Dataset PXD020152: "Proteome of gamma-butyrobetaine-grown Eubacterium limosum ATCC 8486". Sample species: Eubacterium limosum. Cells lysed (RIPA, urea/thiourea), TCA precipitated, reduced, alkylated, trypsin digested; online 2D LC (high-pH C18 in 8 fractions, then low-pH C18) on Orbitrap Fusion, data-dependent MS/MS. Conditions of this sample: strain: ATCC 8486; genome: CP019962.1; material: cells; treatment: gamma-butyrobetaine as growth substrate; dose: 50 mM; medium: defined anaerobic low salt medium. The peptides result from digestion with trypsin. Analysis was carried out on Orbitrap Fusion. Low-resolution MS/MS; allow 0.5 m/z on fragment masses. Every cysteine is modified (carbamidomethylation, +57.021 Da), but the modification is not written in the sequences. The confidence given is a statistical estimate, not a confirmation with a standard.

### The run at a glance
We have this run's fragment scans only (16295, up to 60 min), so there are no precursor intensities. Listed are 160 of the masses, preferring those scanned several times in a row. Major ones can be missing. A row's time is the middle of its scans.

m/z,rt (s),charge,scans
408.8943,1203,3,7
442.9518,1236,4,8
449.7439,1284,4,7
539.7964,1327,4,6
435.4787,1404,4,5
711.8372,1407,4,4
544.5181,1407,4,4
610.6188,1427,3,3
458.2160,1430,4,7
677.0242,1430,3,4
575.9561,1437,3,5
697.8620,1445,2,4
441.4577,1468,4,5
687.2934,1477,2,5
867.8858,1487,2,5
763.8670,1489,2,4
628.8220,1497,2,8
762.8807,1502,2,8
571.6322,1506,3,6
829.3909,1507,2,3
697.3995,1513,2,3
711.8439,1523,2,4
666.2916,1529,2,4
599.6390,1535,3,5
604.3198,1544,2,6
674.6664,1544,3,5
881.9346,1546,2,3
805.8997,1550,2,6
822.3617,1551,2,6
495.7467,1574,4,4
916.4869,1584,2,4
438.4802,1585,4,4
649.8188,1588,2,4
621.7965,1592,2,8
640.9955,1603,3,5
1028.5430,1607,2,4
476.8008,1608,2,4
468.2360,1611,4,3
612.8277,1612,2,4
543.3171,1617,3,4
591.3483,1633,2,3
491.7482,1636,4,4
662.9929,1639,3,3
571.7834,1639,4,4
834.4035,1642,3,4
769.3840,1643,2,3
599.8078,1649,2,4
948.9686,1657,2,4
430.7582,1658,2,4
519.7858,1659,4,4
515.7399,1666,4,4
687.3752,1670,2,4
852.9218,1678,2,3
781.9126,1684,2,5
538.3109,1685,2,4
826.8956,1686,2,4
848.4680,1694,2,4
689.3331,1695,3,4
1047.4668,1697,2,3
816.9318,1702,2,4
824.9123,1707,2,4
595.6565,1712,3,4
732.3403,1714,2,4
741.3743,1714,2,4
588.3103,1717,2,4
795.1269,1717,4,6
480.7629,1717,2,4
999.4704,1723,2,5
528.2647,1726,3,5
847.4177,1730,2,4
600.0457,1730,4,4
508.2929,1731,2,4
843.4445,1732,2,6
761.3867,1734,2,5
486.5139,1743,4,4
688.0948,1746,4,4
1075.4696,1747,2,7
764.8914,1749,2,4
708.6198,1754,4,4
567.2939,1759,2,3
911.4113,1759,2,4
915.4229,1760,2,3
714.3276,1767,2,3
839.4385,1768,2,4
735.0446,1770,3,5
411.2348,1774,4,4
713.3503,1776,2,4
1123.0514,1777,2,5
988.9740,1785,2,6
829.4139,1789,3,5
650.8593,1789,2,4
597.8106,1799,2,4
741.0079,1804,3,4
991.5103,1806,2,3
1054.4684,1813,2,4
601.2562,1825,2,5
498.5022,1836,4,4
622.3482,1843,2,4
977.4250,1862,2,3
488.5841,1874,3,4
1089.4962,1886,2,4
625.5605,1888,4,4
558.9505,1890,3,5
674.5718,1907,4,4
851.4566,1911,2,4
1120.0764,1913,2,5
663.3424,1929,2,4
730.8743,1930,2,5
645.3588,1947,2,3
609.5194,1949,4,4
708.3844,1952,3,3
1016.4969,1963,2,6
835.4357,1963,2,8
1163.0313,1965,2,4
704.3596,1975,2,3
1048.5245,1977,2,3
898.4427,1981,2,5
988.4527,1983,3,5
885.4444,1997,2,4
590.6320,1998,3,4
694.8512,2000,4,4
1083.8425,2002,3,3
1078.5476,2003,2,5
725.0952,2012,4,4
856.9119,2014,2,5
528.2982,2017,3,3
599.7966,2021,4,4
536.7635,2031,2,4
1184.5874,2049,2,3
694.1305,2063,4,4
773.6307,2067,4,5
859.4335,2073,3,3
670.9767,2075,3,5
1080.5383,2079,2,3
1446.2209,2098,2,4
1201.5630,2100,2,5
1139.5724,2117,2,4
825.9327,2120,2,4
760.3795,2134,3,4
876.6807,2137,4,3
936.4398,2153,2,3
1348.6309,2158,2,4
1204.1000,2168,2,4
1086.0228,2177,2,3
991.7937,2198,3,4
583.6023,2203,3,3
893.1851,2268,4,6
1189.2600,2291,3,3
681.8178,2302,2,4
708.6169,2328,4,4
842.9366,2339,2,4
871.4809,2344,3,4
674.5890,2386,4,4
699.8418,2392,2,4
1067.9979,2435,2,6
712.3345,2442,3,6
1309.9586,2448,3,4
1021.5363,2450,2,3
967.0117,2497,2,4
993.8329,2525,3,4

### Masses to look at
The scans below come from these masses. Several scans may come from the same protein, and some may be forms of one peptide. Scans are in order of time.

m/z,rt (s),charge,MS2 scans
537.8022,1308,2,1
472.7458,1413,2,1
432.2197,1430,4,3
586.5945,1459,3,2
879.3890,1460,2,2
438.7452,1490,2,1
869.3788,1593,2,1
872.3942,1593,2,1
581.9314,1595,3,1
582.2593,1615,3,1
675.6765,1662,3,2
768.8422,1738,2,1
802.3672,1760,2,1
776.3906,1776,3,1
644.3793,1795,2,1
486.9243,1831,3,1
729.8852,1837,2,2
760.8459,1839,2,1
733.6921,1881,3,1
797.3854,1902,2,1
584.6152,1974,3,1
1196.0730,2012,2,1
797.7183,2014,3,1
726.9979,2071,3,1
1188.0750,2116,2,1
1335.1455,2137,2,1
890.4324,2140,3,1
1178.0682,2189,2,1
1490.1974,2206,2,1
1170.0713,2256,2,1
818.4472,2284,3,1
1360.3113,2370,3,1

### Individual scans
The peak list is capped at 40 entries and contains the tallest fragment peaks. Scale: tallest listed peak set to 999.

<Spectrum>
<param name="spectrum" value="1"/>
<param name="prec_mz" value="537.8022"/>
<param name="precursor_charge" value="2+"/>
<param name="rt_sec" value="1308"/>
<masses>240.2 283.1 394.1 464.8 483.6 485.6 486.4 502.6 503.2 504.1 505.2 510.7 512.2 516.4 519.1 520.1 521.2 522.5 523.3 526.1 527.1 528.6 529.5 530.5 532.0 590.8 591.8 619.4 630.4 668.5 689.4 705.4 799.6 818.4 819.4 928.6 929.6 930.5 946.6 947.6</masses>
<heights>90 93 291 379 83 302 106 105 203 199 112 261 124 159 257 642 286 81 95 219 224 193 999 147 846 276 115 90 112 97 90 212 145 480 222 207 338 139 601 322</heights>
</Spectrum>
Explained peaks: 520.1 [y4+]; 705.4 [y6+]; 818.4 [y7+]; 946.6 [y8+]; 668.5 [b6+]; 799.6 [b7+]; 928.6 [b8+]; 503.2 [y4-NH3+]; 240.2 [b2-NH3+]; 464.8 [b8++ or y8-H2O++]; 521.2 [y4+ M+1]; 819.4 [y7+ M+1]; 947.6 [y8+ M+1]
Best match: KQIANIMEK
Confidence: confident
Runners-up: -

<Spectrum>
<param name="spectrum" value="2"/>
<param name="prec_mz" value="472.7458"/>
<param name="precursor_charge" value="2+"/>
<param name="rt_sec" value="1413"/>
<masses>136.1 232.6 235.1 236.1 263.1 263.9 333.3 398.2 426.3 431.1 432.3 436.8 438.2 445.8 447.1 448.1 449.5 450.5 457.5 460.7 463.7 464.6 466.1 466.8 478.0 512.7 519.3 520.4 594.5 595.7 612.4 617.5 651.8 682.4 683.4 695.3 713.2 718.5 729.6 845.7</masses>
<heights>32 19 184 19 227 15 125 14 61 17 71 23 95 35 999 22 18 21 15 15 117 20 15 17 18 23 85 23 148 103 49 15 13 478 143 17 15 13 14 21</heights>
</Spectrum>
Explained peaks: 333.3 [y3+]; 432.3 [y4+]; 519.3 [y5+]; 682.4 [y6+]; 263.1 [b2+]; 426.3 [b3+]; 612.4 [b5+]; 594.5 [b5-H2O+]; 235.1 [a2+]; 463.7 [precursor-H2O++]; 136.1 [imm Y]; 520.4 [y5+ M+1]; 683.4 [y6+ M+1]
Best match: VYYSVTGR
Confidence: confident
Runners-up: -

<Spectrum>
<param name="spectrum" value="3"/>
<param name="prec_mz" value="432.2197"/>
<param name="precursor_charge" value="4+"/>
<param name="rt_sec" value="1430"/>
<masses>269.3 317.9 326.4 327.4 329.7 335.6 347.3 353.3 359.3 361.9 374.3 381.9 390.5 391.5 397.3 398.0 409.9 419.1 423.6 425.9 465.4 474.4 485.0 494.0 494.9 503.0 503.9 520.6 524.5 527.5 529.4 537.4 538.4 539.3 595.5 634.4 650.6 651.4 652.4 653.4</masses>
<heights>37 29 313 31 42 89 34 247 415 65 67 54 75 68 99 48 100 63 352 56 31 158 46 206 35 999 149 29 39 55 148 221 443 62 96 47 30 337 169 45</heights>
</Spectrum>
Explained peaks: 374.3 [y3+]; 537.4 [y4+]; 651.4 [y5+]; 326.4 [y5++]; 390.5 [y7++]; 409.9 [b7++]; 474.4 [b8++]; 503.0 [b9++]; 335.6 [b9+++]; 538.4 [b10++]; 359.3 [b10+++]; 595.5 [b11++]; 397.3 [b11+++]; 494.0 [b9-H2O++]; 529.4 [b10-H2O++]; 652.4 [y5+ M+1]
Best match: HIHLSTEEGANYNLK
Confidence: confident
Runners-up: -

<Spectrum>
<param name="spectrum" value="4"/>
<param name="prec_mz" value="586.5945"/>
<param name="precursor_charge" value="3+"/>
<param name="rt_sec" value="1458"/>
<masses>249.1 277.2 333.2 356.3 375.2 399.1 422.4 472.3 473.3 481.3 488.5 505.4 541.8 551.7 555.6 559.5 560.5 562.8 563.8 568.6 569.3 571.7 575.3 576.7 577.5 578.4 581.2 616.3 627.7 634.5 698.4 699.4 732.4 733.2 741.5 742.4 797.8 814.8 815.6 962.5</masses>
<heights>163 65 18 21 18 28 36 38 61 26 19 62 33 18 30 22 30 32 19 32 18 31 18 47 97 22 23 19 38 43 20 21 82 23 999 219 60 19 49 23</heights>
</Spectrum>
Explained peaks: 505.4 [y5+]; 634.5 [y6+]; 741.5 [y13++]; 277.2 [b2+]; 481.3 [b8++]; 562.8 [b9++]; 732.4 [y13-H2O++]; 249.1 [a2+]
Best match: YIGEHMTEYEATGEK
Confidence: probable
Runners-up: -

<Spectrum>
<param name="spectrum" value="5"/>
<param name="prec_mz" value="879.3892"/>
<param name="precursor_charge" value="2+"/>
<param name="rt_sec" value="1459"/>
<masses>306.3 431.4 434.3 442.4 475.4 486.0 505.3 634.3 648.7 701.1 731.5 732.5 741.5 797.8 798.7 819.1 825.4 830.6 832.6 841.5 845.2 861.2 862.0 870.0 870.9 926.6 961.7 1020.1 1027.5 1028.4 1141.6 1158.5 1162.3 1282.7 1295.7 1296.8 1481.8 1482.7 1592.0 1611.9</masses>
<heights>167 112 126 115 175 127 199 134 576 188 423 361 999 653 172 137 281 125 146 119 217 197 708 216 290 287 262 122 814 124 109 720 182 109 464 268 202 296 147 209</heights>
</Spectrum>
Same neutral mass as scan 4, at another charge and at about the same time. The peaks in common include scan 4's y5+, y6+ and y13++.
Explained peaks: 434.3 [y4+]; 505.3 [y5+]; 634.3 [y6+]; 926.6 [y8+]; 1027.5 [y9+]; 1158.5 [y10+]; 1295.7 [y11+]; 648.7 [y11++]; 1481.8 [y13+]; 741.5 [y13++]; 731.5 [b6+]; 832.6 [b7+]; 961.7 [b8+]; 1482.7 [b13+]; 1611.9 [b14+]; 1141.6 [y10-NH3+]; 306.3 [a3+]; 797.8 [y7+ or y14++]; 1028.4 [y9+ M+1]; 1296.8 [y11+ M+1]
Best match: YIGEHMTEYEATGEK
Confidence: confident
Runners-up: -

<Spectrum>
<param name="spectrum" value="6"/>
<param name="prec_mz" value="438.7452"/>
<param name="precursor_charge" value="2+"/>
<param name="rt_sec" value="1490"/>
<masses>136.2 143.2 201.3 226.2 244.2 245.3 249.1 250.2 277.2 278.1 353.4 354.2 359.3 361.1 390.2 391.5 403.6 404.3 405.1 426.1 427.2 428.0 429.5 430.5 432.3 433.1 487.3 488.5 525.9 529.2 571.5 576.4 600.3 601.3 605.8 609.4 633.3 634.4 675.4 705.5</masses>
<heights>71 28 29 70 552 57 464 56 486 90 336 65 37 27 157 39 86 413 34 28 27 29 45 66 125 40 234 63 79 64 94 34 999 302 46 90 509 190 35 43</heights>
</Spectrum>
Explained peaks: 244.2 [y2+]; 359.3 [y3+]; 487.3 [y5+]; 600.3 [y6+]; 277.2 [b2+]; 390.2 [b3+]; 633.3 [b6+]; 226.2 [y2-H2O+]; 249.1 [a2+]; 488.5 [y5+ M+1]; 601.3 [y6+ M+1]; 634.4 [b6+ M+1]
Best match: YLLGADPK
Confidence: confident
Runners-up: -

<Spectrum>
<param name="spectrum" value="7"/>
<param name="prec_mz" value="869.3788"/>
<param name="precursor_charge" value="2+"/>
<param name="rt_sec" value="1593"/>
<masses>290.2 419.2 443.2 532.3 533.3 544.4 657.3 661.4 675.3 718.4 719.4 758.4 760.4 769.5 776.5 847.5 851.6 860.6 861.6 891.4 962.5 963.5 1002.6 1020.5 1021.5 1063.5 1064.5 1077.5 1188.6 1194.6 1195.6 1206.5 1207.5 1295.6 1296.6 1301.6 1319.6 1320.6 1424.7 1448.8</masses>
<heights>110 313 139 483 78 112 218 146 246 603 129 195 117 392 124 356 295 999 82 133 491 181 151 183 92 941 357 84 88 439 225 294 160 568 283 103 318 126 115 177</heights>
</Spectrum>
Explained peaks: 290.2 [y2+]; 419.2 [y3+]; 532.3 [y4+]; 661.4 [y5+]; 718.4 [y6+]; 847.5 [y7+]; 962.5 [y8+]; 1063.5 [y9+]; 1194.6 [y10+]; 1295.6 [y11+]; 1424.7 [y12+]; 769.5 [y13++]; 443.2 [b4+]; 544.4 [b5+]; 675.3 [b6+]; 776.5 [b7+]; 891.4 [b8+]; 1020.5 [b9+]; 1077.5 [b10+]; 1206.5 [b11+]; 1319.6 [b12+]; 1448.8 [b13+]; 760.4 [y13-H2O++]; 657.3 [b6-H2O+]; 758.4 [b7-H2O+]; 1002.6 [b9-H2O+]; 1188.6 [b11-H2O+]; 1301.6 [b12-H2O+]; 860.6 [precursor-H2O++]; 533.3 [y4+ M+1]; 719.4 [y6+ M+1]; 963.5 [y8+ M+1]; 1021.5 [b9+ M+1]; 1064.5 [y9+ M+1]; 1195.6 [y10+ M+1]; 1207.5 [b11+ M+1]; 1296.6 [y11+ M+1]; 1320.6 [b12+ M+1]
Best match: AELETMTDEGEIEDR
Confidence: confident
Runners-up: -

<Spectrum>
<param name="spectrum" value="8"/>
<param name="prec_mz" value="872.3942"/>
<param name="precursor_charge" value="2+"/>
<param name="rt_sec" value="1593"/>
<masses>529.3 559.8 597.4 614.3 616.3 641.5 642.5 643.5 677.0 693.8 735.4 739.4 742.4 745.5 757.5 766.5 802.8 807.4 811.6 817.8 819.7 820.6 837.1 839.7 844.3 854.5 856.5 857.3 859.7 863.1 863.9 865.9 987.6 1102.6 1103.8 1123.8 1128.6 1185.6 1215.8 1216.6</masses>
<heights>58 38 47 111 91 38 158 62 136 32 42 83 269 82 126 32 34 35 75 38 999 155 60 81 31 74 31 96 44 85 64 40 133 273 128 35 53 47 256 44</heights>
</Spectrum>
Explained peaks: 616.3 [y7+]; 745.5 [y8+]; 987.6 [y10+]; 1102.6 [y11+]; 1215.8 [y12+]; 742.4 [y14++]; 529.3 [b4+]; 642.5 [b5+]; 757.5 [b6+]; 1128.6 [b9+]; 1185.6 [b10+]; 856.5 [y9-H2O+]; 739.4 [b6-H2O+]; 677.0 [y13++ or b12-H2O++]; 643.5 [b5+ M+1]; 1216.6 [y12+ M+1]
Best match: MEMHIDIEEGNAAGAR
Confidence: confident
Runners-up: -

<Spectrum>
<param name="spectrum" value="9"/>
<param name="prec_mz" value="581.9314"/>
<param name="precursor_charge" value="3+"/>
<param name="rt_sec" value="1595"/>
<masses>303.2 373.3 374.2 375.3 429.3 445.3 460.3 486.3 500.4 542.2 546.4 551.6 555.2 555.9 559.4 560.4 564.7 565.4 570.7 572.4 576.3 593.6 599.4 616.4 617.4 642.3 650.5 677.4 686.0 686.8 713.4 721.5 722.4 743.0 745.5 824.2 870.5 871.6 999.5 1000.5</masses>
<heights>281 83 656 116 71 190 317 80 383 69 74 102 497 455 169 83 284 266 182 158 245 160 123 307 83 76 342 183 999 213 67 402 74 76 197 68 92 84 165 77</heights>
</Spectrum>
Same neutral mass as scan 8, in a different charge state and at about the same time. The peaks in common include that scan's b5+, y7+ and y8+.
Explained peaks: 303.2 [y3+]; 374.2 [y4+]; 445.3 [y5+]; 559.4 [y6+]; 616.4 [y7+]; 745.5 [y8+]; 373.3 [y8++]; 642.3 [b5+]; 870.5 [b7+]; 999.5 [b8+]; 500.4 [b8++]; 564.7 [b9++]; 593.6 [b10++]; 650.5 [b11++]; 686.0 [b12++]; 721.5 [b13++]; 555.9 [b9-H2O++]; 599.4 [y7-NH3+ or y12-H2O++]; 576.3 [precursor-H2O+++]; 375.3 [y4+ M+1]; 560.4 [y6+ M+1]; 617.4 [y7+ M+1]; 1000.5 [b8+ M+1]
Best match: MEMHIDIEEGNAAGAR
Confidence: confident
Runners-up: -

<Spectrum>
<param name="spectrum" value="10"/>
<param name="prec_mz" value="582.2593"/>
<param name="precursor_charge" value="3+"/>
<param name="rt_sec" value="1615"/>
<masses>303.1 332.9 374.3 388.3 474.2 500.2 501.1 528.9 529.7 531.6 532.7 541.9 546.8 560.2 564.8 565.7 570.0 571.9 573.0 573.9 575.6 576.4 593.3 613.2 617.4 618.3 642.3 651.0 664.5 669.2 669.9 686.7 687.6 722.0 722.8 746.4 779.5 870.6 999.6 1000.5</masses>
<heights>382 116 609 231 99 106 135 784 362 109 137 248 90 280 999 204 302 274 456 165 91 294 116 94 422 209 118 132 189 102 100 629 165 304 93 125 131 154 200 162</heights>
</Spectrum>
Against scan 9, the neutral mass is about 0.98 Da heavier. Shared peaks include that scan's b7+, b8+, b8++, b9++, b10++, b11++, y3+ and y4+.
Explained peaks: 303.1 [y3+]; 374.3 [y4+]; 560.2 [y6+]; 617.4 [y7+]; 746.4 [y8+]; 870.6 [b7+]; 999.6 [b8+]; 500.2 [b8++]; 564.8 [b9++]; 593.3 [b10++]; 651.0 [b11++]; 686.7 [b12++]; 722.0 [b13++]; 576.4 [precursor-H2O+++]; 618.3 [y7+ M+1]; 1000.5 [b8+ M+1]
Best match: MEMHIDIEEGN[Deamidated]AAGAR
Confidence: confident
Runners-up: -

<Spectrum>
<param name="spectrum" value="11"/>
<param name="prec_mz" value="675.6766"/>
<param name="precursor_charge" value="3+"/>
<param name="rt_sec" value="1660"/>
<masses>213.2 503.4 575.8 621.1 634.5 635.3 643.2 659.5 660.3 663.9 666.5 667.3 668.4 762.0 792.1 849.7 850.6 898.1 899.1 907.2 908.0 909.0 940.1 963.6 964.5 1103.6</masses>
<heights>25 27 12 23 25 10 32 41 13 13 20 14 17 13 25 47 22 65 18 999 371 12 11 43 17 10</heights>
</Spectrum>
Explained peaks: 503.4 [y5+]; 659.5 [y7+]; 1103.6 [y11+]; 621.1 [y12++]; 792.1 [y15++]; 849.7 [y16++]; 907.2 [y17++]; 963.6 [y18++]; 213.2 [b2+]; 634.5 [b11++]; 898.1 [y17-H2O++]; 660.3 [y7+ M+1]
Best match: VIDDNDIHTEDVGVGSIVK
Confidence: confident
Runners-up: -

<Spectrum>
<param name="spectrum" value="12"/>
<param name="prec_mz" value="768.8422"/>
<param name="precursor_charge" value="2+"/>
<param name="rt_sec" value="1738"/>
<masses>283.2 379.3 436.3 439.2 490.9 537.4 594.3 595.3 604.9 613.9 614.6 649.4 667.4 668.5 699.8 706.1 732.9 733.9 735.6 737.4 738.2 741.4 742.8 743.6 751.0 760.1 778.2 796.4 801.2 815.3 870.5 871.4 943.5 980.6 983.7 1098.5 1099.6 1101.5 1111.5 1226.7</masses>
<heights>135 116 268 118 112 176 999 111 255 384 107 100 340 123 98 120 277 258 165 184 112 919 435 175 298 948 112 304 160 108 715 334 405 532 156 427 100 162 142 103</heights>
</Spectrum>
Explained peaks: 379.3 [y3+]; 436.3 [y4+]; 594.3 [y6+]; 741.4 [y7+]; 870.5 [y8+]; 983.7 [y9+]; 1098.5 [y10+]; 1226.7 [y11+]; 613.9 [y11++]; 439.2 [b3+]; 667.4 [b5+]; 796.4 [b6+]; 943.5 [b7+]; 1101.5 [b9+]; 604.9 [y11-H2O++]; 649.4 [b5-H2O+]; 283.2 [a2+]; 537.4 [y5+ or b4-NH3+]; 760.1 [precursor-H2O++]; 595.3 [y6+ M+1]; 668.5 [b5+ M+1]; 871.4 [y8+ M+1]; 1099.6 [y10+ M+1]
Best match: FYQDLEFGTGGM[Oxidation]R
Confidence: confident
Runners-up: -

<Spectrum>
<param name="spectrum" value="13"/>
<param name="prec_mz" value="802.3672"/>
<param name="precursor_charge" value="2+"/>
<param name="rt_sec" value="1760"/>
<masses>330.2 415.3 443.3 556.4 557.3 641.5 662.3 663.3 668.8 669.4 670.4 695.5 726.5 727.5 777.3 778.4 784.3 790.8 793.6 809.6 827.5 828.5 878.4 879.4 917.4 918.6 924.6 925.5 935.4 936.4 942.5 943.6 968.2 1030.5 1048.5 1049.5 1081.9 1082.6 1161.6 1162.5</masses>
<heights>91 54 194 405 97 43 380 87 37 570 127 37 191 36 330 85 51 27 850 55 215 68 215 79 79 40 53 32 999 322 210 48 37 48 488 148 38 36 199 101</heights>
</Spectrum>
Explained peaks: 662.3 [y5+]; 777.3 [y6+]; 878.4 [y7+]; 935.4 [y8+]; 1048.5 [y9+]; 1161.6 [y10+]; 695.5 [y12++]; 330.2 [b3+]; 443.3 [b4+]; 556.4 [b5+]; 669.4 [b6+]; 726.5 [b7+]; 827.5 [b8+]; 942.5 [b9+]; 917.4 [y8-H2O+]; 1030.5 [y9-H2O+]; 809.6 [b8-H2O+]; 924.6 [b9-H2O+]; 415.3 [a4+]; 641.5 [a6+]; 793.6 [precursor-H2O++]; 557.3 [b5+ M+1]; 663.3 [y5+ M+1]; 670.4 [b6+ M+1]; 727.5 [b7+ M+1]; 778.4 [y6+ M+1]; 828.5 [b8+ M+1]; 879.4 [y7+ M+1]; 918.6 [y8-H2O+ M+1]; 936.4 [y8+ M+1]; 943.6 [b9+ M+1]; 1049.5 [y9+ M+1]; 1162.5 [y10+ M+1]
Best match: DVDIIIGTDPDCDR
Confidence: confident
Runners-up: -

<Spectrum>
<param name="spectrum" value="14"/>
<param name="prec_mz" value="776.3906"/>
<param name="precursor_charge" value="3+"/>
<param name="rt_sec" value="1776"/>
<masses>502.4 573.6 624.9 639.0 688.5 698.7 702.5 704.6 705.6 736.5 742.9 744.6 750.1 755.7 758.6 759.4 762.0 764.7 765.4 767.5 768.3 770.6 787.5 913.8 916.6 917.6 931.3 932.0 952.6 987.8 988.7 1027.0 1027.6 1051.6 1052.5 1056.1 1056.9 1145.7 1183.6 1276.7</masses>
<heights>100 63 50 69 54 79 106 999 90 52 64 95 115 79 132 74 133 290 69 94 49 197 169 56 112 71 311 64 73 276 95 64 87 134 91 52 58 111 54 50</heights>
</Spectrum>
Explained peaks: 502.4 [y4+]; 787.5 [y7+]; 916.6 [y8+]; 1145.7 [y10+]; 573.6 [y10++]; 1276.7 [y11+]; 639.0 [y11++]; 688.5 [y12++]; 931.3 [y16++]; 987.8 [y17++]; 1056.1 [y18++]; 704.6 [y18+++]; 952.6 [b8+]; 1051.6 [b9+]; 913.8 [b16++]; 1027.0 [b18++]; 762.0 [b13-H2O++]; 917.6 [y8+ M+1]; 1052.5 [b9+ M+1]
Best match: TDHLNEELVMTQEGLDNLKK
Confidence: confident
Runners-up: -

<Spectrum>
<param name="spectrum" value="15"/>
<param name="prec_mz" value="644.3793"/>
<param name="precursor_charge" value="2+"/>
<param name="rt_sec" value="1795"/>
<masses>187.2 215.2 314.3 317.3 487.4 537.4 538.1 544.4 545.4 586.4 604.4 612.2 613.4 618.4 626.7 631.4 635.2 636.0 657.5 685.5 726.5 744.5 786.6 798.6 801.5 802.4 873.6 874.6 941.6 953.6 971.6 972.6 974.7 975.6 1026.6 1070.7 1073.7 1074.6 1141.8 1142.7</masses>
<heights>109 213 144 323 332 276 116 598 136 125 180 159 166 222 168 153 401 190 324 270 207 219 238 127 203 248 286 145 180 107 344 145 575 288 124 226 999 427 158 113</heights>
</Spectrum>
Explained peaks: 317.3 [y3+]; 487.4 [y5+]; 544.4 [y6+]; 657.5 [y7+]; 786.6 [y8+]; 873.6 [y9+]; 974.7 [y10+]; 1073.7 [y11+]; 537.4 [y11++]; 215.2 [b2+]; 314.3 [b3+]; 631.4 [b6+]; 744.5 [b7+]; 801.5 [b8+]; 971.6 [b10+]; 1070.7 [b11+]; 1141.8 [b12+]; 613.4 [b6-H2O+]; 726.5 [b7-H2O+]; 953.6 [b10-H2O+]; 187.2 [a2+]; 635.2 [precursor-H2O++]; 545.4 [y6+ M+1]; 874.6 [y9+ M+1]; 972.6 [b10+ M+1]; 975.6 [y10+ M+1]; 1074.6 [y11+ M+1]; 1142.7 [b12+ M+1]
Best match: TIVTSELGGIVAK
Confidence: confident
Runners-up: -

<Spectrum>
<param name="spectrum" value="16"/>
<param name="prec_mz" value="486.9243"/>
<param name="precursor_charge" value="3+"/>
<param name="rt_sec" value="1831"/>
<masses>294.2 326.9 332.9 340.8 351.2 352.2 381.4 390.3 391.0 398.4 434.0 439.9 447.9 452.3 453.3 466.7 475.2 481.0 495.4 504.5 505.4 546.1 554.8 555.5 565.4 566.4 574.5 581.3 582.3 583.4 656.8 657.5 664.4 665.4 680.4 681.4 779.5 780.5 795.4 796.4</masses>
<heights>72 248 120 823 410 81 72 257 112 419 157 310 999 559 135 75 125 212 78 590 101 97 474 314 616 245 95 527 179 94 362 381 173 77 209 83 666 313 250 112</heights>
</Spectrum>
Explained peaks: 294.2 [y2+]; 351.2 [y3+]; 452.3 [y4+]; 565.4 [y5+]; 664.4 [y6+]; 332.9 [y6++]; 779.5 [y7+]; 390.3 [y7++]; 439.9 [y8++]; 581.3 [b6+]; 680.4 [b7+]; 340.8 [b7++]; 795.4 [b8+]; 398.4 [b8++]; 447.9 [b9++]; 504.5 [b10++]; 554.8 [b11++]; 656.8 [b13++]; 381.4 [y7-H2O++]; 495.4 [b10-H2O++]; 574.5 [b12-H2O++]; 352.2 [y3+ M+1]; 453.3 [y4+ M+1]; 566.4 [y5+ M+1]; 582.3 [b6+ M+1]; 665.4 [y6+ M+1]; 681.4 [b7+ M+1]; 780.5 [y7+ M+1]; 796.4 [b8+ M+1]
Best match: SHGAEVVDVLTGFK
Confidence: confident
Runners-up: -

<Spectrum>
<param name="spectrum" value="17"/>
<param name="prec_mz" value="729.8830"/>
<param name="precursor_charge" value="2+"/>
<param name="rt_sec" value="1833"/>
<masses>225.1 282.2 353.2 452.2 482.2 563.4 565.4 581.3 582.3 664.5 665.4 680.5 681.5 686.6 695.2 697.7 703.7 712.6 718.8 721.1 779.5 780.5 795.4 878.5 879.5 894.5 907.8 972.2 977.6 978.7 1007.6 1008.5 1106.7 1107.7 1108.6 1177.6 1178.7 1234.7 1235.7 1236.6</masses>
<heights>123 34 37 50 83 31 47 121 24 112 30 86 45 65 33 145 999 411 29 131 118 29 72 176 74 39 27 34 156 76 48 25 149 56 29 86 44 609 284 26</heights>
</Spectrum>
The same neutral mass as scan 16, in a different charge state and at about the same time. Shared peaks include that scan's b6+, b7+, b8+, y4+, y5+, y6+ and y7+.
Explained peaks: 452.2 [y4+]; 565.4 [y5+]; 664.5 [y6+]; 779.5 [y7+]; 878.5 [y8+]; 977.6 [y9+]; 1106.7 [y10+]; 1177.6 [y11+]; 1234.7 [y12+]; 686.6 [y13++]; 225.1 [b2+]; 282.2 [b3+]; 353.2 [b4+]; 482.2 [b5+]; 581.3 [b6+]; 680.5 [b7+]; 795.4 [b8+]; 894.5 [b9+]; 1007.6 [b10+]; 1108.6 [b11+]; 563.4 [b6-H2O+]; 721.1 [precursor-H2O++]; 582.3 [b6+ M+1]; 665.4 [y6+ M+1]; 681.5 [b7+ M+1]; 780.5 [y7+ M+1]; 879.5 [y8+ M+1]; 978.7 [y9+ M+1]; 1008.5 [b10+ M+1]; 1107.7 [y10+ M+1]; 1178.7 [y11+ M+1]; 1235.7 [y12+ M+1]
Best match: SHGAEVVDVLTGFK
Confidence: confident
Runners-up: -

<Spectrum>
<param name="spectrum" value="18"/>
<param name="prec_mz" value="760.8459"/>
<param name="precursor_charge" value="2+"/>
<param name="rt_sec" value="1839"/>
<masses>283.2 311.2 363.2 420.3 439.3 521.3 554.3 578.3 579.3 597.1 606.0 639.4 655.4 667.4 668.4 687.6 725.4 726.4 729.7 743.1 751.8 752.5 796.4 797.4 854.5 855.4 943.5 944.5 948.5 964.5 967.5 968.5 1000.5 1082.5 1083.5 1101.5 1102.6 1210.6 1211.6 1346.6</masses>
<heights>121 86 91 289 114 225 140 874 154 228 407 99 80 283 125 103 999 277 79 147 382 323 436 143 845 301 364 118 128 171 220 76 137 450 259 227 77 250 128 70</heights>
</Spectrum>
Relative to scan 12, this peptide measures about 15.99 Da lighter. The peaks in common include scan 12's b3+, b5+, b6+, b7+ and b9+. Shifted by that mass: that scan's y3+ to 363.2, y4+ to 420.3, y6+ to 578.3, y7+ to 725.4, y8+ to 854.5.
Explained peaks: 363.2 [y3+]; 420.3 [y4+]; 521.3 [y5+]; 578.3 [y6+]; 725.4 [y7+]; 854.5 [y8+]; 967.5 [y9+]; 1082.5 [y10+]; 1210.6 [y11+]; 606.0 [y11++]; 687.6 [y12++]; 311.2 [b2+]; 439.3 [b3+]; 554.3 [b4+]; 667.4 [b5+]; 796.4 [b6+]; 943.5 [b7+]; 1000.5 [b8+]; 1101.5 [b9+]; 1346.6 [b12+]; 597.1 [y11-H2O++]; 283.2 [a2+]; 639.4 [a5+]; 751.8 [precursor-H2O++]; 579.3 [y6+ M+1]; 668.4 [b5+ M+1]; 726.4 [y7+ M+1]; 797.4 [b6+ M+1]; 855.4 [y8+ M+1]; 944.5 [b7+ M+1]; 968.5 [y9+ M+1]; 1102.6 [b9+ M+1]; 1211.6 [y11+ M+1]
Best match: FYQDLEFGTGGMR
Confidence: confident
Runners-up: -

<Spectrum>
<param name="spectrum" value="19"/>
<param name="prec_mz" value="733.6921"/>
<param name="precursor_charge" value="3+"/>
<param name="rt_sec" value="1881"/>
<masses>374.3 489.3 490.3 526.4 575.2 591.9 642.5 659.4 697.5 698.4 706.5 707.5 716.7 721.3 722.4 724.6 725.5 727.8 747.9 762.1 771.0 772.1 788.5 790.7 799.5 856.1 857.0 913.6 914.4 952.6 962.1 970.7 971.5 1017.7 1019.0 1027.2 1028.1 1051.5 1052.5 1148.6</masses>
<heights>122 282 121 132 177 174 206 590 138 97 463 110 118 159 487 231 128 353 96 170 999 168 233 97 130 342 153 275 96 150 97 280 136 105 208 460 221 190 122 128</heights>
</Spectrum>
Relative to scan 14, the neutral mass is about 128.10 Da lighter. Recurring here: scan 14's b8+, b9+, b16++ and b18++. Moved by the same mass: that scan's y4+ to 374.3 (y3+ here), y7+ to 659.4 (y6+ here), y8+ to 788.5 (y7+ here), y10+ to 1017.7 (y9+ here), y11+ to 1148.6 (y10+ here).
Explained peaks: 374.3 [y3+]; 489.3 [y4+]; 659.4 [y6+]; 788.5 [y7+]; 1017.7 [y9+]; 1148.6 [y10+]; 575.2 [y10++]; 952.6 [b8+]; 1051.5 [b9+]; 526.4 [b9++]; 591.9 [b10++]; 642.5 [b11++]; 706.5 [b12++]; 771.0 [b13++]; 799.5 [b14++]; 856.1 [b15++]; 913.6 [b16++]; 970.7 [b17++]; 1027.2 [b18++]; 697.5 [b12-H2O++]; 727.8 [precursor-H2O+++]; 490.3 [y4+ M+1]; 1052.5 [b9+ M+1]
Best match: TDHLNEELVMTQEGLDNLK
Confidence: confident
Runners-up: -

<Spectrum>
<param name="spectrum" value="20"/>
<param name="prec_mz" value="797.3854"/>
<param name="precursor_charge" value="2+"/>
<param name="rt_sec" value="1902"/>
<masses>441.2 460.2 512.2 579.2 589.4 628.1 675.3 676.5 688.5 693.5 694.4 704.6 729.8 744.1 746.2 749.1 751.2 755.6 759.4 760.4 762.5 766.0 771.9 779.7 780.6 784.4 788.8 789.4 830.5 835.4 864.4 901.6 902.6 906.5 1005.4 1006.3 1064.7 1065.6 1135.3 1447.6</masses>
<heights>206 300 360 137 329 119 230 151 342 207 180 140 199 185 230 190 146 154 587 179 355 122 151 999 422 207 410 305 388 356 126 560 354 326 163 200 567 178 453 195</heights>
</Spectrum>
Explained peaks: 460.2 [y4+]; 589.4 [y5+]; 688.5 [y6+]; 759.4 [y7+]; 830.5 [y8+]; 901.6 [y9+]; 1064.7 [y10+]; 1135.3 [y11+]; 693.5 [b6+]; 835.4 [b8+]; 906.5 [b9+]; 1005.4 [b10+]; 1447.6 [b14+]; 441.2 [b4-H2O+]; 512.2 [b5-H2O+]; 675.3 [b6-H2O+]; 746.2 [b7-H2O+]; 788.8 [precursor-H2O++]; 760.4 [y7+ M+1]; 902.6 [y9+ M+1]; 1065.6 [y10+ M+1]
Best match: EVDDAYAAAVEN[Deamidated]VVK
Confidence: probable
Runners-up: -

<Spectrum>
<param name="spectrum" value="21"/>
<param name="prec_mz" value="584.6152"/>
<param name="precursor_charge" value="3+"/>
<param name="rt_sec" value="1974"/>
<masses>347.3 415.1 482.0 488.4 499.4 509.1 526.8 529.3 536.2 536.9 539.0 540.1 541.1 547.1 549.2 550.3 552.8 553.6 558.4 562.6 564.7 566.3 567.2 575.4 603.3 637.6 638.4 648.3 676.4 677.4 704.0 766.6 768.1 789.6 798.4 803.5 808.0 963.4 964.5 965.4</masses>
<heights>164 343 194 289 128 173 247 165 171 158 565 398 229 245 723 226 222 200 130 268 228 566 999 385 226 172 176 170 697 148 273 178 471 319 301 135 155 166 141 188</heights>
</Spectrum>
Explained peaks: 347.3 [y3+]; 676.4 [y6+]; 789.6 [y7+]; 488.4 [y9++]; 552.8 [y10++]; 549.2 [b5+]; 648.3 [b6+]; 963.4 [b9+]; 539.0 [b10++]; 768.1 [b14++]; 803.5 [b15++]; 550.3 [b5+ M+1]; 677.4 [y6+ M+1]
Best match: SEQGFVEGEISELEAK
Confidence: confident
Runners-up: -

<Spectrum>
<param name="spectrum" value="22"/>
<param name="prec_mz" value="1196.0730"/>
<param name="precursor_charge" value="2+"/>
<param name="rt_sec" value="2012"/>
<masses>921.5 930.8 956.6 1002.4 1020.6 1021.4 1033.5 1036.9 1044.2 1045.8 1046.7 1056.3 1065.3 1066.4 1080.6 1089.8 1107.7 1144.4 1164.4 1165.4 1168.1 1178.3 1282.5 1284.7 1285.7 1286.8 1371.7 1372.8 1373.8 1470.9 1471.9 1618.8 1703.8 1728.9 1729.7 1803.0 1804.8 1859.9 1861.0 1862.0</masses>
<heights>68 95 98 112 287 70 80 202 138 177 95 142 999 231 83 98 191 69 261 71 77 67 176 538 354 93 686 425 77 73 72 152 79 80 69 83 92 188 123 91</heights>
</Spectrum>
Explained peaks: 1045.8 [y9+]; 1284.7 [y12+]; 1371.7 [y13+]; 1470.9 [y14+]; 1859.9 [y18+]; 1036.9 [y20++]; 1065.3 [y21++]; 921.5 [b9+]; 1020.6 [b10+]; 1107.7 [b11+]; 1703.8 [b17+]; 1728.9 [y16-NH3+]; 1056.3 [y21-H2O++]; 1002.4 [b10-H2O+]; 930.8 [y8+ or y18++]; 1803.0 [y17+ or b18+]; 1021.4 [b10+ M+1]; 1046.7 [y9+ M+1]; 1285.7 [y12+ M+1]; 1372.8 [y13+ M+1]; 1471.9 [y14+ M+1]; 1729.7 [y16-NH3+ M+1]; 1861.0 [y18+ M+1]
Best match: VYGPDGGQM[Oxidation]VSPAADELVAEIEK
Confidence: probable
Runners-up: -

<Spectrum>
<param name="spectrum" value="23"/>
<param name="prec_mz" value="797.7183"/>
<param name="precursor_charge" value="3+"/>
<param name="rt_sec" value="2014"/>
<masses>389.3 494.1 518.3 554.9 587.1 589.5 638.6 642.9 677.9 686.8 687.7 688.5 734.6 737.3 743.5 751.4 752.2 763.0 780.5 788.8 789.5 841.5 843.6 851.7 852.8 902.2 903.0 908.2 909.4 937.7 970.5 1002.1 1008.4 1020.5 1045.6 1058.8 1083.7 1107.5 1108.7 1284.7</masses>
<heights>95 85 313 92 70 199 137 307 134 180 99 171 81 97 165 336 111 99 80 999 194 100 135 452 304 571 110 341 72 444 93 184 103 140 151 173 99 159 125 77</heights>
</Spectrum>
The same neutral mass as scan 22, in a different charge state and at about the same time. Recurring here: that scan's b10+, b11+, y9+ and y12+.
Explained peaks: 518.3 [y4+]; 688.5 [y6+]; 1045.6 [y9+]; 1284.7 [y12+]; 642.9 [y12++]; 686.8 [y13++]; 1020.5 [b10+]; 1107.5 [b11+]; 638.6 [b13++]; 937.7 [b19++]; 1002.1 [b20++]; 1058.8 [b21++]; 843.6 [b17-H2O++]; 389.3 [y3+ or a4+]; 902.2 [y17++ or b18++]; 1108.7 [b11+ M+1]
Best match: VYGPDGGQM[Oxidation]VSPAADELVAEIEK
Confidence: probable
Runners-up: -

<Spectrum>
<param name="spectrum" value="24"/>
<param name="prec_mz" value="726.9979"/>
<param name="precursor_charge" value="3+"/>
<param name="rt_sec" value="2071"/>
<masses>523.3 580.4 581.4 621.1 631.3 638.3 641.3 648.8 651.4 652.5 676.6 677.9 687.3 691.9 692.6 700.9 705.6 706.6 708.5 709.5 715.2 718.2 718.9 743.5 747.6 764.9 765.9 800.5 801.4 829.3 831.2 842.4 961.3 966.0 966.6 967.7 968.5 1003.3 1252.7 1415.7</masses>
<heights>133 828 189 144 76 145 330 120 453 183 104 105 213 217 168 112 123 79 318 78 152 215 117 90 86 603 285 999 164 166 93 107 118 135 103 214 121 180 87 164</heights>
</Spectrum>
Explained peaks: 523.3 [y4+]; 580.4 [y5+]; 651.4 [y6+]; 966.0 [y17++]; 687.3 [b6+]; 1252.7 [b11+]; 1415.7 [b12+]; 708.5 [b12++]; 764.9 [b13++]; 800.5 [b14++]; 829.3 [b15++]; 967.7 [b17++]; 1003.3 [b18++]; 581.4 [y5+ M+1]; 652.5 [y6+ M+1]
Best match: TFAFGYEESYGYLAGNYAR
Confidence: probable
Runners-up: -

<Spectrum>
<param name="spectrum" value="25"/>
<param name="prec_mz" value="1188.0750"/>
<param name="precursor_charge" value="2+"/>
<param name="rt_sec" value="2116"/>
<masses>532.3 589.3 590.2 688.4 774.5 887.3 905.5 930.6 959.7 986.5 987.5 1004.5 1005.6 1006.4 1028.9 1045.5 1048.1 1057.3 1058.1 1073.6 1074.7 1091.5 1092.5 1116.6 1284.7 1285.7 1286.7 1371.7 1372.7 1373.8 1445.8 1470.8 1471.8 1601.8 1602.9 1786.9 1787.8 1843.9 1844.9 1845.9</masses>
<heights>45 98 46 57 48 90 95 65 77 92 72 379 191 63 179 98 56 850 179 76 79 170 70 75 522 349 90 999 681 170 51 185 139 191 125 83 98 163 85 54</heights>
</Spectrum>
Compared with scan 22, the neutral mass is about 16.00 Da lighter. Recurring here: scan 22's y9+, y12+, y13+ and y14+. Shifted by that mass, divided by the ion's charge: scan 22's b9+ to 905.5, b10+ to 1004.5, b11+ to 1091.5, y18+ to 1843.9, y20++ to 1028.9.
Explained peaks: 688.4 [y6+]; 930.6 [y8+]; 1045.5 [y9+]; 1116.6 [y10+]; 1284.7 [y12+]; 1371.7 [y13+]; 1470.8 [y14+]; 1601.8 [y15+]; 1843.9 [y18+]; 1028.9 [y20++]; 1057.3 [y21++]; 532.3 [b5+]; 774.5 [b8+]; 905.5 [b9+]; 1004.5 [b10+]; 1091.5 [b11+]; 1445.8 [b15+]; 1048.1 [y21-H2O++]; 887.3 [b9-H2O+]; 986.5 [b10-H2O+]; 1073.6 [b11-H2O+]; 589.3 [b6+ or y5+]; 1786.9 [y17+ or b18+]; 1005.6 [b10+ M+1]; 1092.5 [b11+ M+1]; 1285.7 [y12+ M+1]; 1372.7 [y13+ M+1]; 1471.8 [y14+ M+1]; 1602.9 [y15+ M+1]; 1844.9 [y18+ M+1]
Best match: VYGPDGGQMVSPAADELVAEIEK
Confidence: confident
Runners-up: -

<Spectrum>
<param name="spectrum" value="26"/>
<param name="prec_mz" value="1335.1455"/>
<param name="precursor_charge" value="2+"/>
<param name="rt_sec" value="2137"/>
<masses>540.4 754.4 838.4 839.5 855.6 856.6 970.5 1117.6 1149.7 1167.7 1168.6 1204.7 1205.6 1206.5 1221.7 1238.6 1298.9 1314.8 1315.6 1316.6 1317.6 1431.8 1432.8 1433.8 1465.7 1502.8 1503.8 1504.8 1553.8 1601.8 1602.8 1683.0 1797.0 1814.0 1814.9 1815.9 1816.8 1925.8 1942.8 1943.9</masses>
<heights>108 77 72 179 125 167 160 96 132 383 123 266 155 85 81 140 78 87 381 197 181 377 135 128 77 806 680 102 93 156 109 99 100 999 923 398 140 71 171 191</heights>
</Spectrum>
Explained peaks: 540.4 [y4+]; 754.4 [y6+]; 855.6 [y7+]; 970.5 [y8+]; 1117.6 [y9+]; 1204.7 [y10+]; 1431.8 [y12+]; 1502.8 [y13+]; 1601.8 [y14+]; 1814.0 [y16+]; 1942.8 [y17+]; 856.6 [b8+]; 1167.7 [b11+]; 1238.6 [b12+]; 1465.7 [b14+]; 1314.8 [y11-H2O+]; 1315.6 [y11-NH3+]; 1925.8 [y17-NH3+]; 839.5 [b8-NH3+]; 1149.7 [b11-H2O+]; 1221.7 [b12-NH3+]; 1683.0 [b16-NH3+]; 1797.0 [b17-H2O+ or y16-NH3+]; 1168.6 [b11+ M+1]; 1205.6 [y10+ M+1]; 1316.6 [y11-NH3+ M+1]; 1432.8 [y12+ M+1]; 1503.8 [y13+ M+1]; 1602.8 [y14+ M+1]; 1943.9 [y17+ M+1]
Best match: GINLVDDEPDVAVQSFDTTLTYEK
Confidence: probable
Runners-up: -

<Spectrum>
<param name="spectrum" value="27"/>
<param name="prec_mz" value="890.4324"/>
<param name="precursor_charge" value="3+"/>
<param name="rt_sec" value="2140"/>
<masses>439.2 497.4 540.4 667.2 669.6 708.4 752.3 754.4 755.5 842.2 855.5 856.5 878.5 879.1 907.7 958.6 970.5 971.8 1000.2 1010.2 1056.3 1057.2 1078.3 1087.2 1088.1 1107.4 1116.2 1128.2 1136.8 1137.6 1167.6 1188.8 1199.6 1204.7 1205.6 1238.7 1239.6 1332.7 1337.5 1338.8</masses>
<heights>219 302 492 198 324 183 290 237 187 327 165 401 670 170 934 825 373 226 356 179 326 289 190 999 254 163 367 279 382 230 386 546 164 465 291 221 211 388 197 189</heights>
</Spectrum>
The same neutral mass as scan 26, in a different charge state and at about the same time. The peaks in common include that scan's b8+, b11+, b12+, y4+, y6+, y7+, y8+ and y10+.
Explained peaks: 439.2 [y3+]; 540.4 [y4+]; 754.4 [y6+]; 855.5 [y7+]; 970.5 [y8+]; 1204.7 [y10+]; 1332.7 [y11+]; 752.3 [y13++]; 907.7 [y16++]; 1087.2 [y19++]; 1136.8 [y20++]; 497.4 [b5+]; 856.5 [b8+]; 1167.6 [b11+]; 1238.7 [b12+]; 669.6 [b13++]; 958.6 [b18++]; 1116.2 [b21++]; 1078.3 [y19-H2O++]; 1000.2 [b19-H2O++]; 1188.8 [b22-H2O++]; 1205.6 [y10+ M+1]; 1239.6 [b12+ M+1]
Best match: GINLVDDEPDVAVQSFDTTLTYEK
Confidence: confident
Runners-up: -

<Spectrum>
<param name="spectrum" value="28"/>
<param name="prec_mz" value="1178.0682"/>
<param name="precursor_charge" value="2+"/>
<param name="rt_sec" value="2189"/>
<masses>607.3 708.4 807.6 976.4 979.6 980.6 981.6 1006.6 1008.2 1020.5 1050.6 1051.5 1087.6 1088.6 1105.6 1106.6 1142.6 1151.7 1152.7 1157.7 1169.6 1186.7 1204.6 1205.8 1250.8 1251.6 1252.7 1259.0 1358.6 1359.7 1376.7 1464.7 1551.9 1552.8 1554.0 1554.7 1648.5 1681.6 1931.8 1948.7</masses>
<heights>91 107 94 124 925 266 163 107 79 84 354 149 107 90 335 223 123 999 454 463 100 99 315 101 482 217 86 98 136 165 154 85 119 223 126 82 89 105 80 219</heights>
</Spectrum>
Explained peaks: 607.3 [y5+]; 708.4 [y6+]; 807.6 [y7+]; 979.6 [y9+]; 1050.6 [y10+]; 1151.7 [y11+]; 1250.8 [y12+]; 1551.9 [y15+]; 1006.6 [b9+]; 1105.6 [b10+]; 1204.6 [b11+]; 1376.7 [b13+]; 1087.6 [b10-H2O+]; 1186.7 [b11-H2O+]; 980.6 [y9+ M+1]; 1051.5 [y10+ M+1]; 1088.6 [b10-H2O+ M+1]; 1106.6 [b10+ M+1]; 1152.7 [y11+ M+1]; 1205.8 [b11+ M+1]
Best match: M[Oxidation]GLEVEESDVVTAGDVTAEFLK
Confidence: confident
Runners-up: -

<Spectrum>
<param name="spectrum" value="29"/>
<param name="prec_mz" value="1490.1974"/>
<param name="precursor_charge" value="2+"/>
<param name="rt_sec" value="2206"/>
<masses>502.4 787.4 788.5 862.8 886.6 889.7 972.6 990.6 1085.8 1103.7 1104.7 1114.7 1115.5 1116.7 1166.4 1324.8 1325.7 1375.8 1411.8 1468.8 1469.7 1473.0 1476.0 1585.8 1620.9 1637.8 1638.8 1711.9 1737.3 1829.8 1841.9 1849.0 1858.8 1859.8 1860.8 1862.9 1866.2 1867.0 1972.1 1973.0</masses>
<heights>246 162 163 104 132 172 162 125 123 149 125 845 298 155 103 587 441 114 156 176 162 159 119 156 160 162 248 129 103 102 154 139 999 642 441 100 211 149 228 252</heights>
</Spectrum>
Explained peaks: 502.4 [y4+]; 787.4 [y7+]; 886.6 [y8+]; 1114.7 [y10+]; 1324.8 [y12+]; 1411.8 [y13+]; 1468.8 [y14+]; 1858.8 [y17+]; 1972.1 [y18+]; 1841.9 [y17-NH3+]; 889.7 [b8-H2O+]; 990.6 [b9-H2O+]; 1103.7 [b10-H2O+]; 1637.8 [b15-H2O+]; 1104.7 [b10-H2O+ M+1]; 1115.5 [y10+ M+1]; 1325.7 [y12+ M+1]; 1469.7 [y14+ M+1]; 1859.8 [y17+ M+1]; 1973.0 [y18+ M+1]
Best match: ETATIDYLTICDDGSPLPMVGDLPEKE
Confidence: probable
Runners-up: -

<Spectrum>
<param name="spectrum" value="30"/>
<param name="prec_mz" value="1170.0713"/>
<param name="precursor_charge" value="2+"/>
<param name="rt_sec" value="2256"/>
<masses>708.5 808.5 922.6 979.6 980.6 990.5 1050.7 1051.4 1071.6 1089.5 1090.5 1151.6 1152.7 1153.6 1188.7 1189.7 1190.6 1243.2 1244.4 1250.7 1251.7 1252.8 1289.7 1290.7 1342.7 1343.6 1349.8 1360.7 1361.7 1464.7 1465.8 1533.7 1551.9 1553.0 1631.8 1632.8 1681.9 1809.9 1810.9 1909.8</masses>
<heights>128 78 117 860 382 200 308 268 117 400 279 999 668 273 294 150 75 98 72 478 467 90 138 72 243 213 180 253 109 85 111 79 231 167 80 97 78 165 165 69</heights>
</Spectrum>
Against scan 28, this peptide measures about 15.99 Da lighter. The peaks in common include scan 28's y6+, y9+, y10+, y11+, y12+ and y15+. Moved by the same mass: that scan's b9+ to 990.5, b10+ to 1089.5, b11+ to 1188.7, b13+ to 1360.7.
Explained peaks: 708.5 [y6+]; 922.6 [y8+]; 979.6 [y9+]; 1050.7 [y10+]; 1151.6 [y11+]; 1250.7 [y12+]; 1349.8 [y13+]; 1464.7 [y14+]; 1551.9 [y15+]; 1809.9 [y17+]; 990.5 [b9+]; 1089.5 [b10+]; 1188.7 [b11+]; 1289.7 [b12+]; 1360.7 [b13+]; 1631.8 [b16+]; 1071.6 [b10-H2O+]; 1342.7 [b13-H2O+]; 980.6 [y9+ M+1]; 1090.5 [b10+ M+1]; 1152.7 [y11+ M+1]; 1189.7 [b11+ M+1]; 1251.7 [y12+ M+1]; 1290.7 [b12+ M+1]; 1343.6 [b13-H2O+ M+1]; 1361.7 [b13+ M+1]; 1553.0 [y15+ M+1]; 1632.8 [b16+ M+1]; 1810.9 [y17+ M+1]
Best match: MGLEVEESDVVTAGDVTAEFLK
Confidence: probable
Runners-up: -

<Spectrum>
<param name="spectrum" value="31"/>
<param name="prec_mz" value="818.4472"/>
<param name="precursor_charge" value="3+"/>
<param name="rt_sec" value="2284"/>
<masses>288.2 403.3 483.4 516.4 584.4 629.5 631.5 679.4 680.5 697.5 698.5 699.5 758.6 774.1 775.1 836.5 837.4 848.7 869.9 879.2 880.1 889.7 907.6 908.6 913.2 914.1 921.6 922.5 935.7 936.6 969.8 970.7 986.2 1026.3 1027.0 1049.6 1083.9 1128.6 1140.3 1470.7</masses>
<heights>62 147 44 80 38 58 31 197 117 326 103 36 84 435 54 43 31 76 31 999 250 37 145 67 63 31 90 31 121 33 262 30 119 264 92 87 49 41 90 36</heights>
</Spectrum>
Explained peaks: 288.2 [y2+]; 403.3 [y3+]; 516.4 [y4+]; 629.5 [y5+]; 758.6 [y6+]; 921.6 [y7+]; 1049.6 [y8+]; 774.1 [y13++]; 879.2 [y15++]; 935.7 [y16++]; 986.2 [y17++]; 483.4 [b5+]; 584.4 [b6+]; 697.5 [b7+]; 907.6 [b9+]; 848.7 [b16++]; 913.2 [b17++]; 969.8 [b18++]; 1026.3 [b19++]; 679.4 [b7-H2O+]; 889.7 [b9-H2O+]; 1140.3 [b21++ or y20-H2O++]; 698.5 [b7+ M+1]; 908.6 [b9+ M+1]; 922.5 [y7+ M+1]
Best match: VGQVVTIPIPDGEVQYEILDIR
Confidence: confident
Runners-up: -

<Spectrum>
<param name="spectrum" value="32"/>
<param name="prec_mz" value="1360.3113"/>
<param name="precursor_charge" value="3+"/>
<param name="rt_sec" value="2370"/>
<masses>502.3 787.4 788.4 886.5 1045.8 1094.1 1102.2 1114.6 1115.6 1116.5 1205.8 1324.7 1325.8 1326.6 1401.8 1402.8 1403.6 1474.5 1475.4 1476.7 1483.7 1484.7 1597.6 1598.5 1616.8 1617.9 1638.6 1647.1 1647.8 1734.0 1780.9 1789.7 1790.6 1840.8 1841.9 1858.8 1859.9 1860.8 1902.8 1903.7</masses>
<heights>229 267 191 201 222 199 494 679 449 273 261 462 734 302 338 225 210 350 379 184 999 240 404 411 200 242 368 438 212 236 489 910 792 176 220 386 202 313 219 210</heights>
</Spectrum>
Explained peaks: 502.3 [y4+]; 787.4 [y7+]; 886.5 [y8+]; 1114.6 [y10+]; 1324.7 [y12+]; 1858.8 [y17+]; 1401.8 [b13+]; 1597.6 [b29++]; 1647.1 [b30++]; 1789.7 [b33++]; 1902.8 [b35++]; 1840.8 [y17-H2O+]; 1841.9 [y17-NH3+]; 1045.8 [b19-H2O++]; 1325.8 [b24-H2O++]; 1102.2 [b20-H2O++ or y30-H2O+++]; 1115.6 [y10+ M+1]; 1402.8 [b13+ M+1]; 1859.9 [y17+ M+1]
Best match: N[Deamidated]GQLACIVDKETATIDYLTICDDGSPLPMVGDLPEKE
Confidence: possible
Runners-up: -

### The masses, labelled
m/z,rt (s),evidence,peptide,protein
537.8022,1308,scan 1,KQIANIMEK,Phosphoglucomutase (A0AAC9W2L6)
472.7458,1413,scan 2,VYYSVTGR,Phosphoglucomutase (A0AAC9W2L6)
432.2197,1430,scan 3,HIHLSTEEGANYNLK,Phosphate propanoyltransferase (A0A0U2MGY7)
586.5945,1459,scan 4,YIGEHMTEYEATGEK,Phosphoglucomutase (A0AAC9W2L6)
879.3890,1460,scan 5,YIGEHMTEYEATGEK,Phosphoglucomutase (A0AAC9W2L6)
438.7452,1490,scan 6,YLLGADPK,Phosphoglucomutase (A0AAC9W2L6)
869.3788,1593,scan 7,AELETMTDEGEIEDR,Phosphoglucomutase (A0AAC9W2L6)
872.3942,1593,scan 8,MEMHIDIEEGNAAGAR,Phosphate propanoyltransferase (A0A0U2MGY7)
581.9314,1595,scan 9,MEMHIDIEEGNAAGAR,Phosphate propanoyltransferase (A0A0U2MGY7)
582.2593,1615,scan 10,MEMHIDIEEGN[Deamidated]AAGAR,Phosphate propanoyltransferase (A0A0U2MGY7)
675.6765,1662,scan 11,VIDDNDIHTEDVGVGSIVK,greA
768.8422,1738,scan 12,FYQDLEFGTGGM[Oxidation]R,Phosphoglucomutase (A0AAC9W2L6)
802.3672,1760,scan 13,DVDIIIGTDPDCDR,Phosphoglucomutase (A0AAC9W2L6)
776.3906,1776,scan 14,TDHLNEELVMTQEGLDNLKK,greA
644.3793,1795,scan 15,TIVTSELGGIVAK,Phosphoglucomutase (A0AAC9W2L6)
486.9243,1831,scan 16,SHGAEVVDVLTGFK,Phosphoglucomutase (A0AAC9W2L6)
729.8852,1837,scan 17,SHGAEVVDVLTGFK,Phosphoglucomutase (A0AAC9W2L6)
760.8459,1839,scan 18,FYQDLEFGTGGMR,Phosphoglucomutase (A0AAC9W2L6)
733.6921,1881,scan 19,TDHLNEELVMTQEGLDNLK,greA
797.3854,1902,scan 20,EVDDAYAAAVEN[Deamidated]VVK,Phosphoglucomutase (A0AAC9W2L6)
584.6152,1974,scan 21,SEQGFVEGEISELEAK,greA
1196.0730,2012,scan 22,VYGPDGGQM[Oxidation]VSPAADELVAEIEK,Phosphoglucomutase (A0AAC9W2L6)
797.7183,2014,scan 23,VYGPDGGQM[Oxidation]VSPAADELVAEIEK,Phosphoglucomutase (A0AAC9W2L6)
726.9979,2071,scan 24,TFAFGYEESYGYLAGNYAR,Phosphoglucomutase (A0AAC9W2L6)
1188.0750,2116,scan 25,VYGPDGGQMVSPAADELVAEIEK,Phosphoglucomutase (A0AAC9W2L6)
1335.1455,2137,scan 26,GINLVDDEPDVAVQSFDTTLTYEK,HAD family hydrolase (A0AAC9QSC1)
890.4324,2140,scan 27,GINLVDDEPDVAVQSFDTTLTYEK,HAD family hydrolase (A0AAC9QSC1)
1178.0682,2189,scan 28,M[Oxidation]GLEVEESDVVTAGDVTAEFLK,HAD family hydrolase (A0AAC9QSC1)
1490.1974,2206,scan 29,ETATIDYLTICDDGSPLPMVGDLPEKE,Phosphate propanoyltransferase (A0A0U2MGY7)
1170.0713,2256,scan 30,MGLEVEESDVVTAGDVTAEFLK,HAD family hydrolase (A0AAC9QSC1)
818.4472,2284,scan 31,VGQVVTIPIPDGEVQYEILDIR,greA
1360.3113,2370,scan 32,N[Deamidated]GQLACIVDKETATIDYLTICDDGSPLPMVGDLPEKE (only a guess),"Phosphate propanoyltransferase (A0A0U2MGY7), if the peptide is right"

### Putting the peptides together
- Scans 1, 2, 4, 5, 6, 7, 12, 13, 15, 16, 17, 18, 20, 22, 23, 24 and 25: 12 peptides of Phosphoglucomutase (B2M23_05965, A0AAC9W2L6). These scans cover residues 22-49, 74-81, 156-178, 205-219, 291-304, 348-408, 463-471 and 538-545 of its 567 residues.
- Scans 3, 8, 9, 10 and 29: 3 peptides of Phosphate propanoyltransferase (B2M23_09570, A0A0U2MGY7). These scans cover residues 123-137, 167-182 and 193-219 of its 219 residues. Scan 32 may belong here too.
- Scans 11, 14, 19, 21 and 31: 5 peptides of Transcription elongation factor GreA (greA, A0AAC9QTA2). These scans cover residues 2-21, 58-73, 79-97 and 139-160 of its 161 residues.
- Scans 26, 27, 28 and 30: 2 peptides of HAD family hydrolase (B2M23_04040, A0AAC9QSC1). These scans cover residues 68-89 and 113-136 of its 264 residues.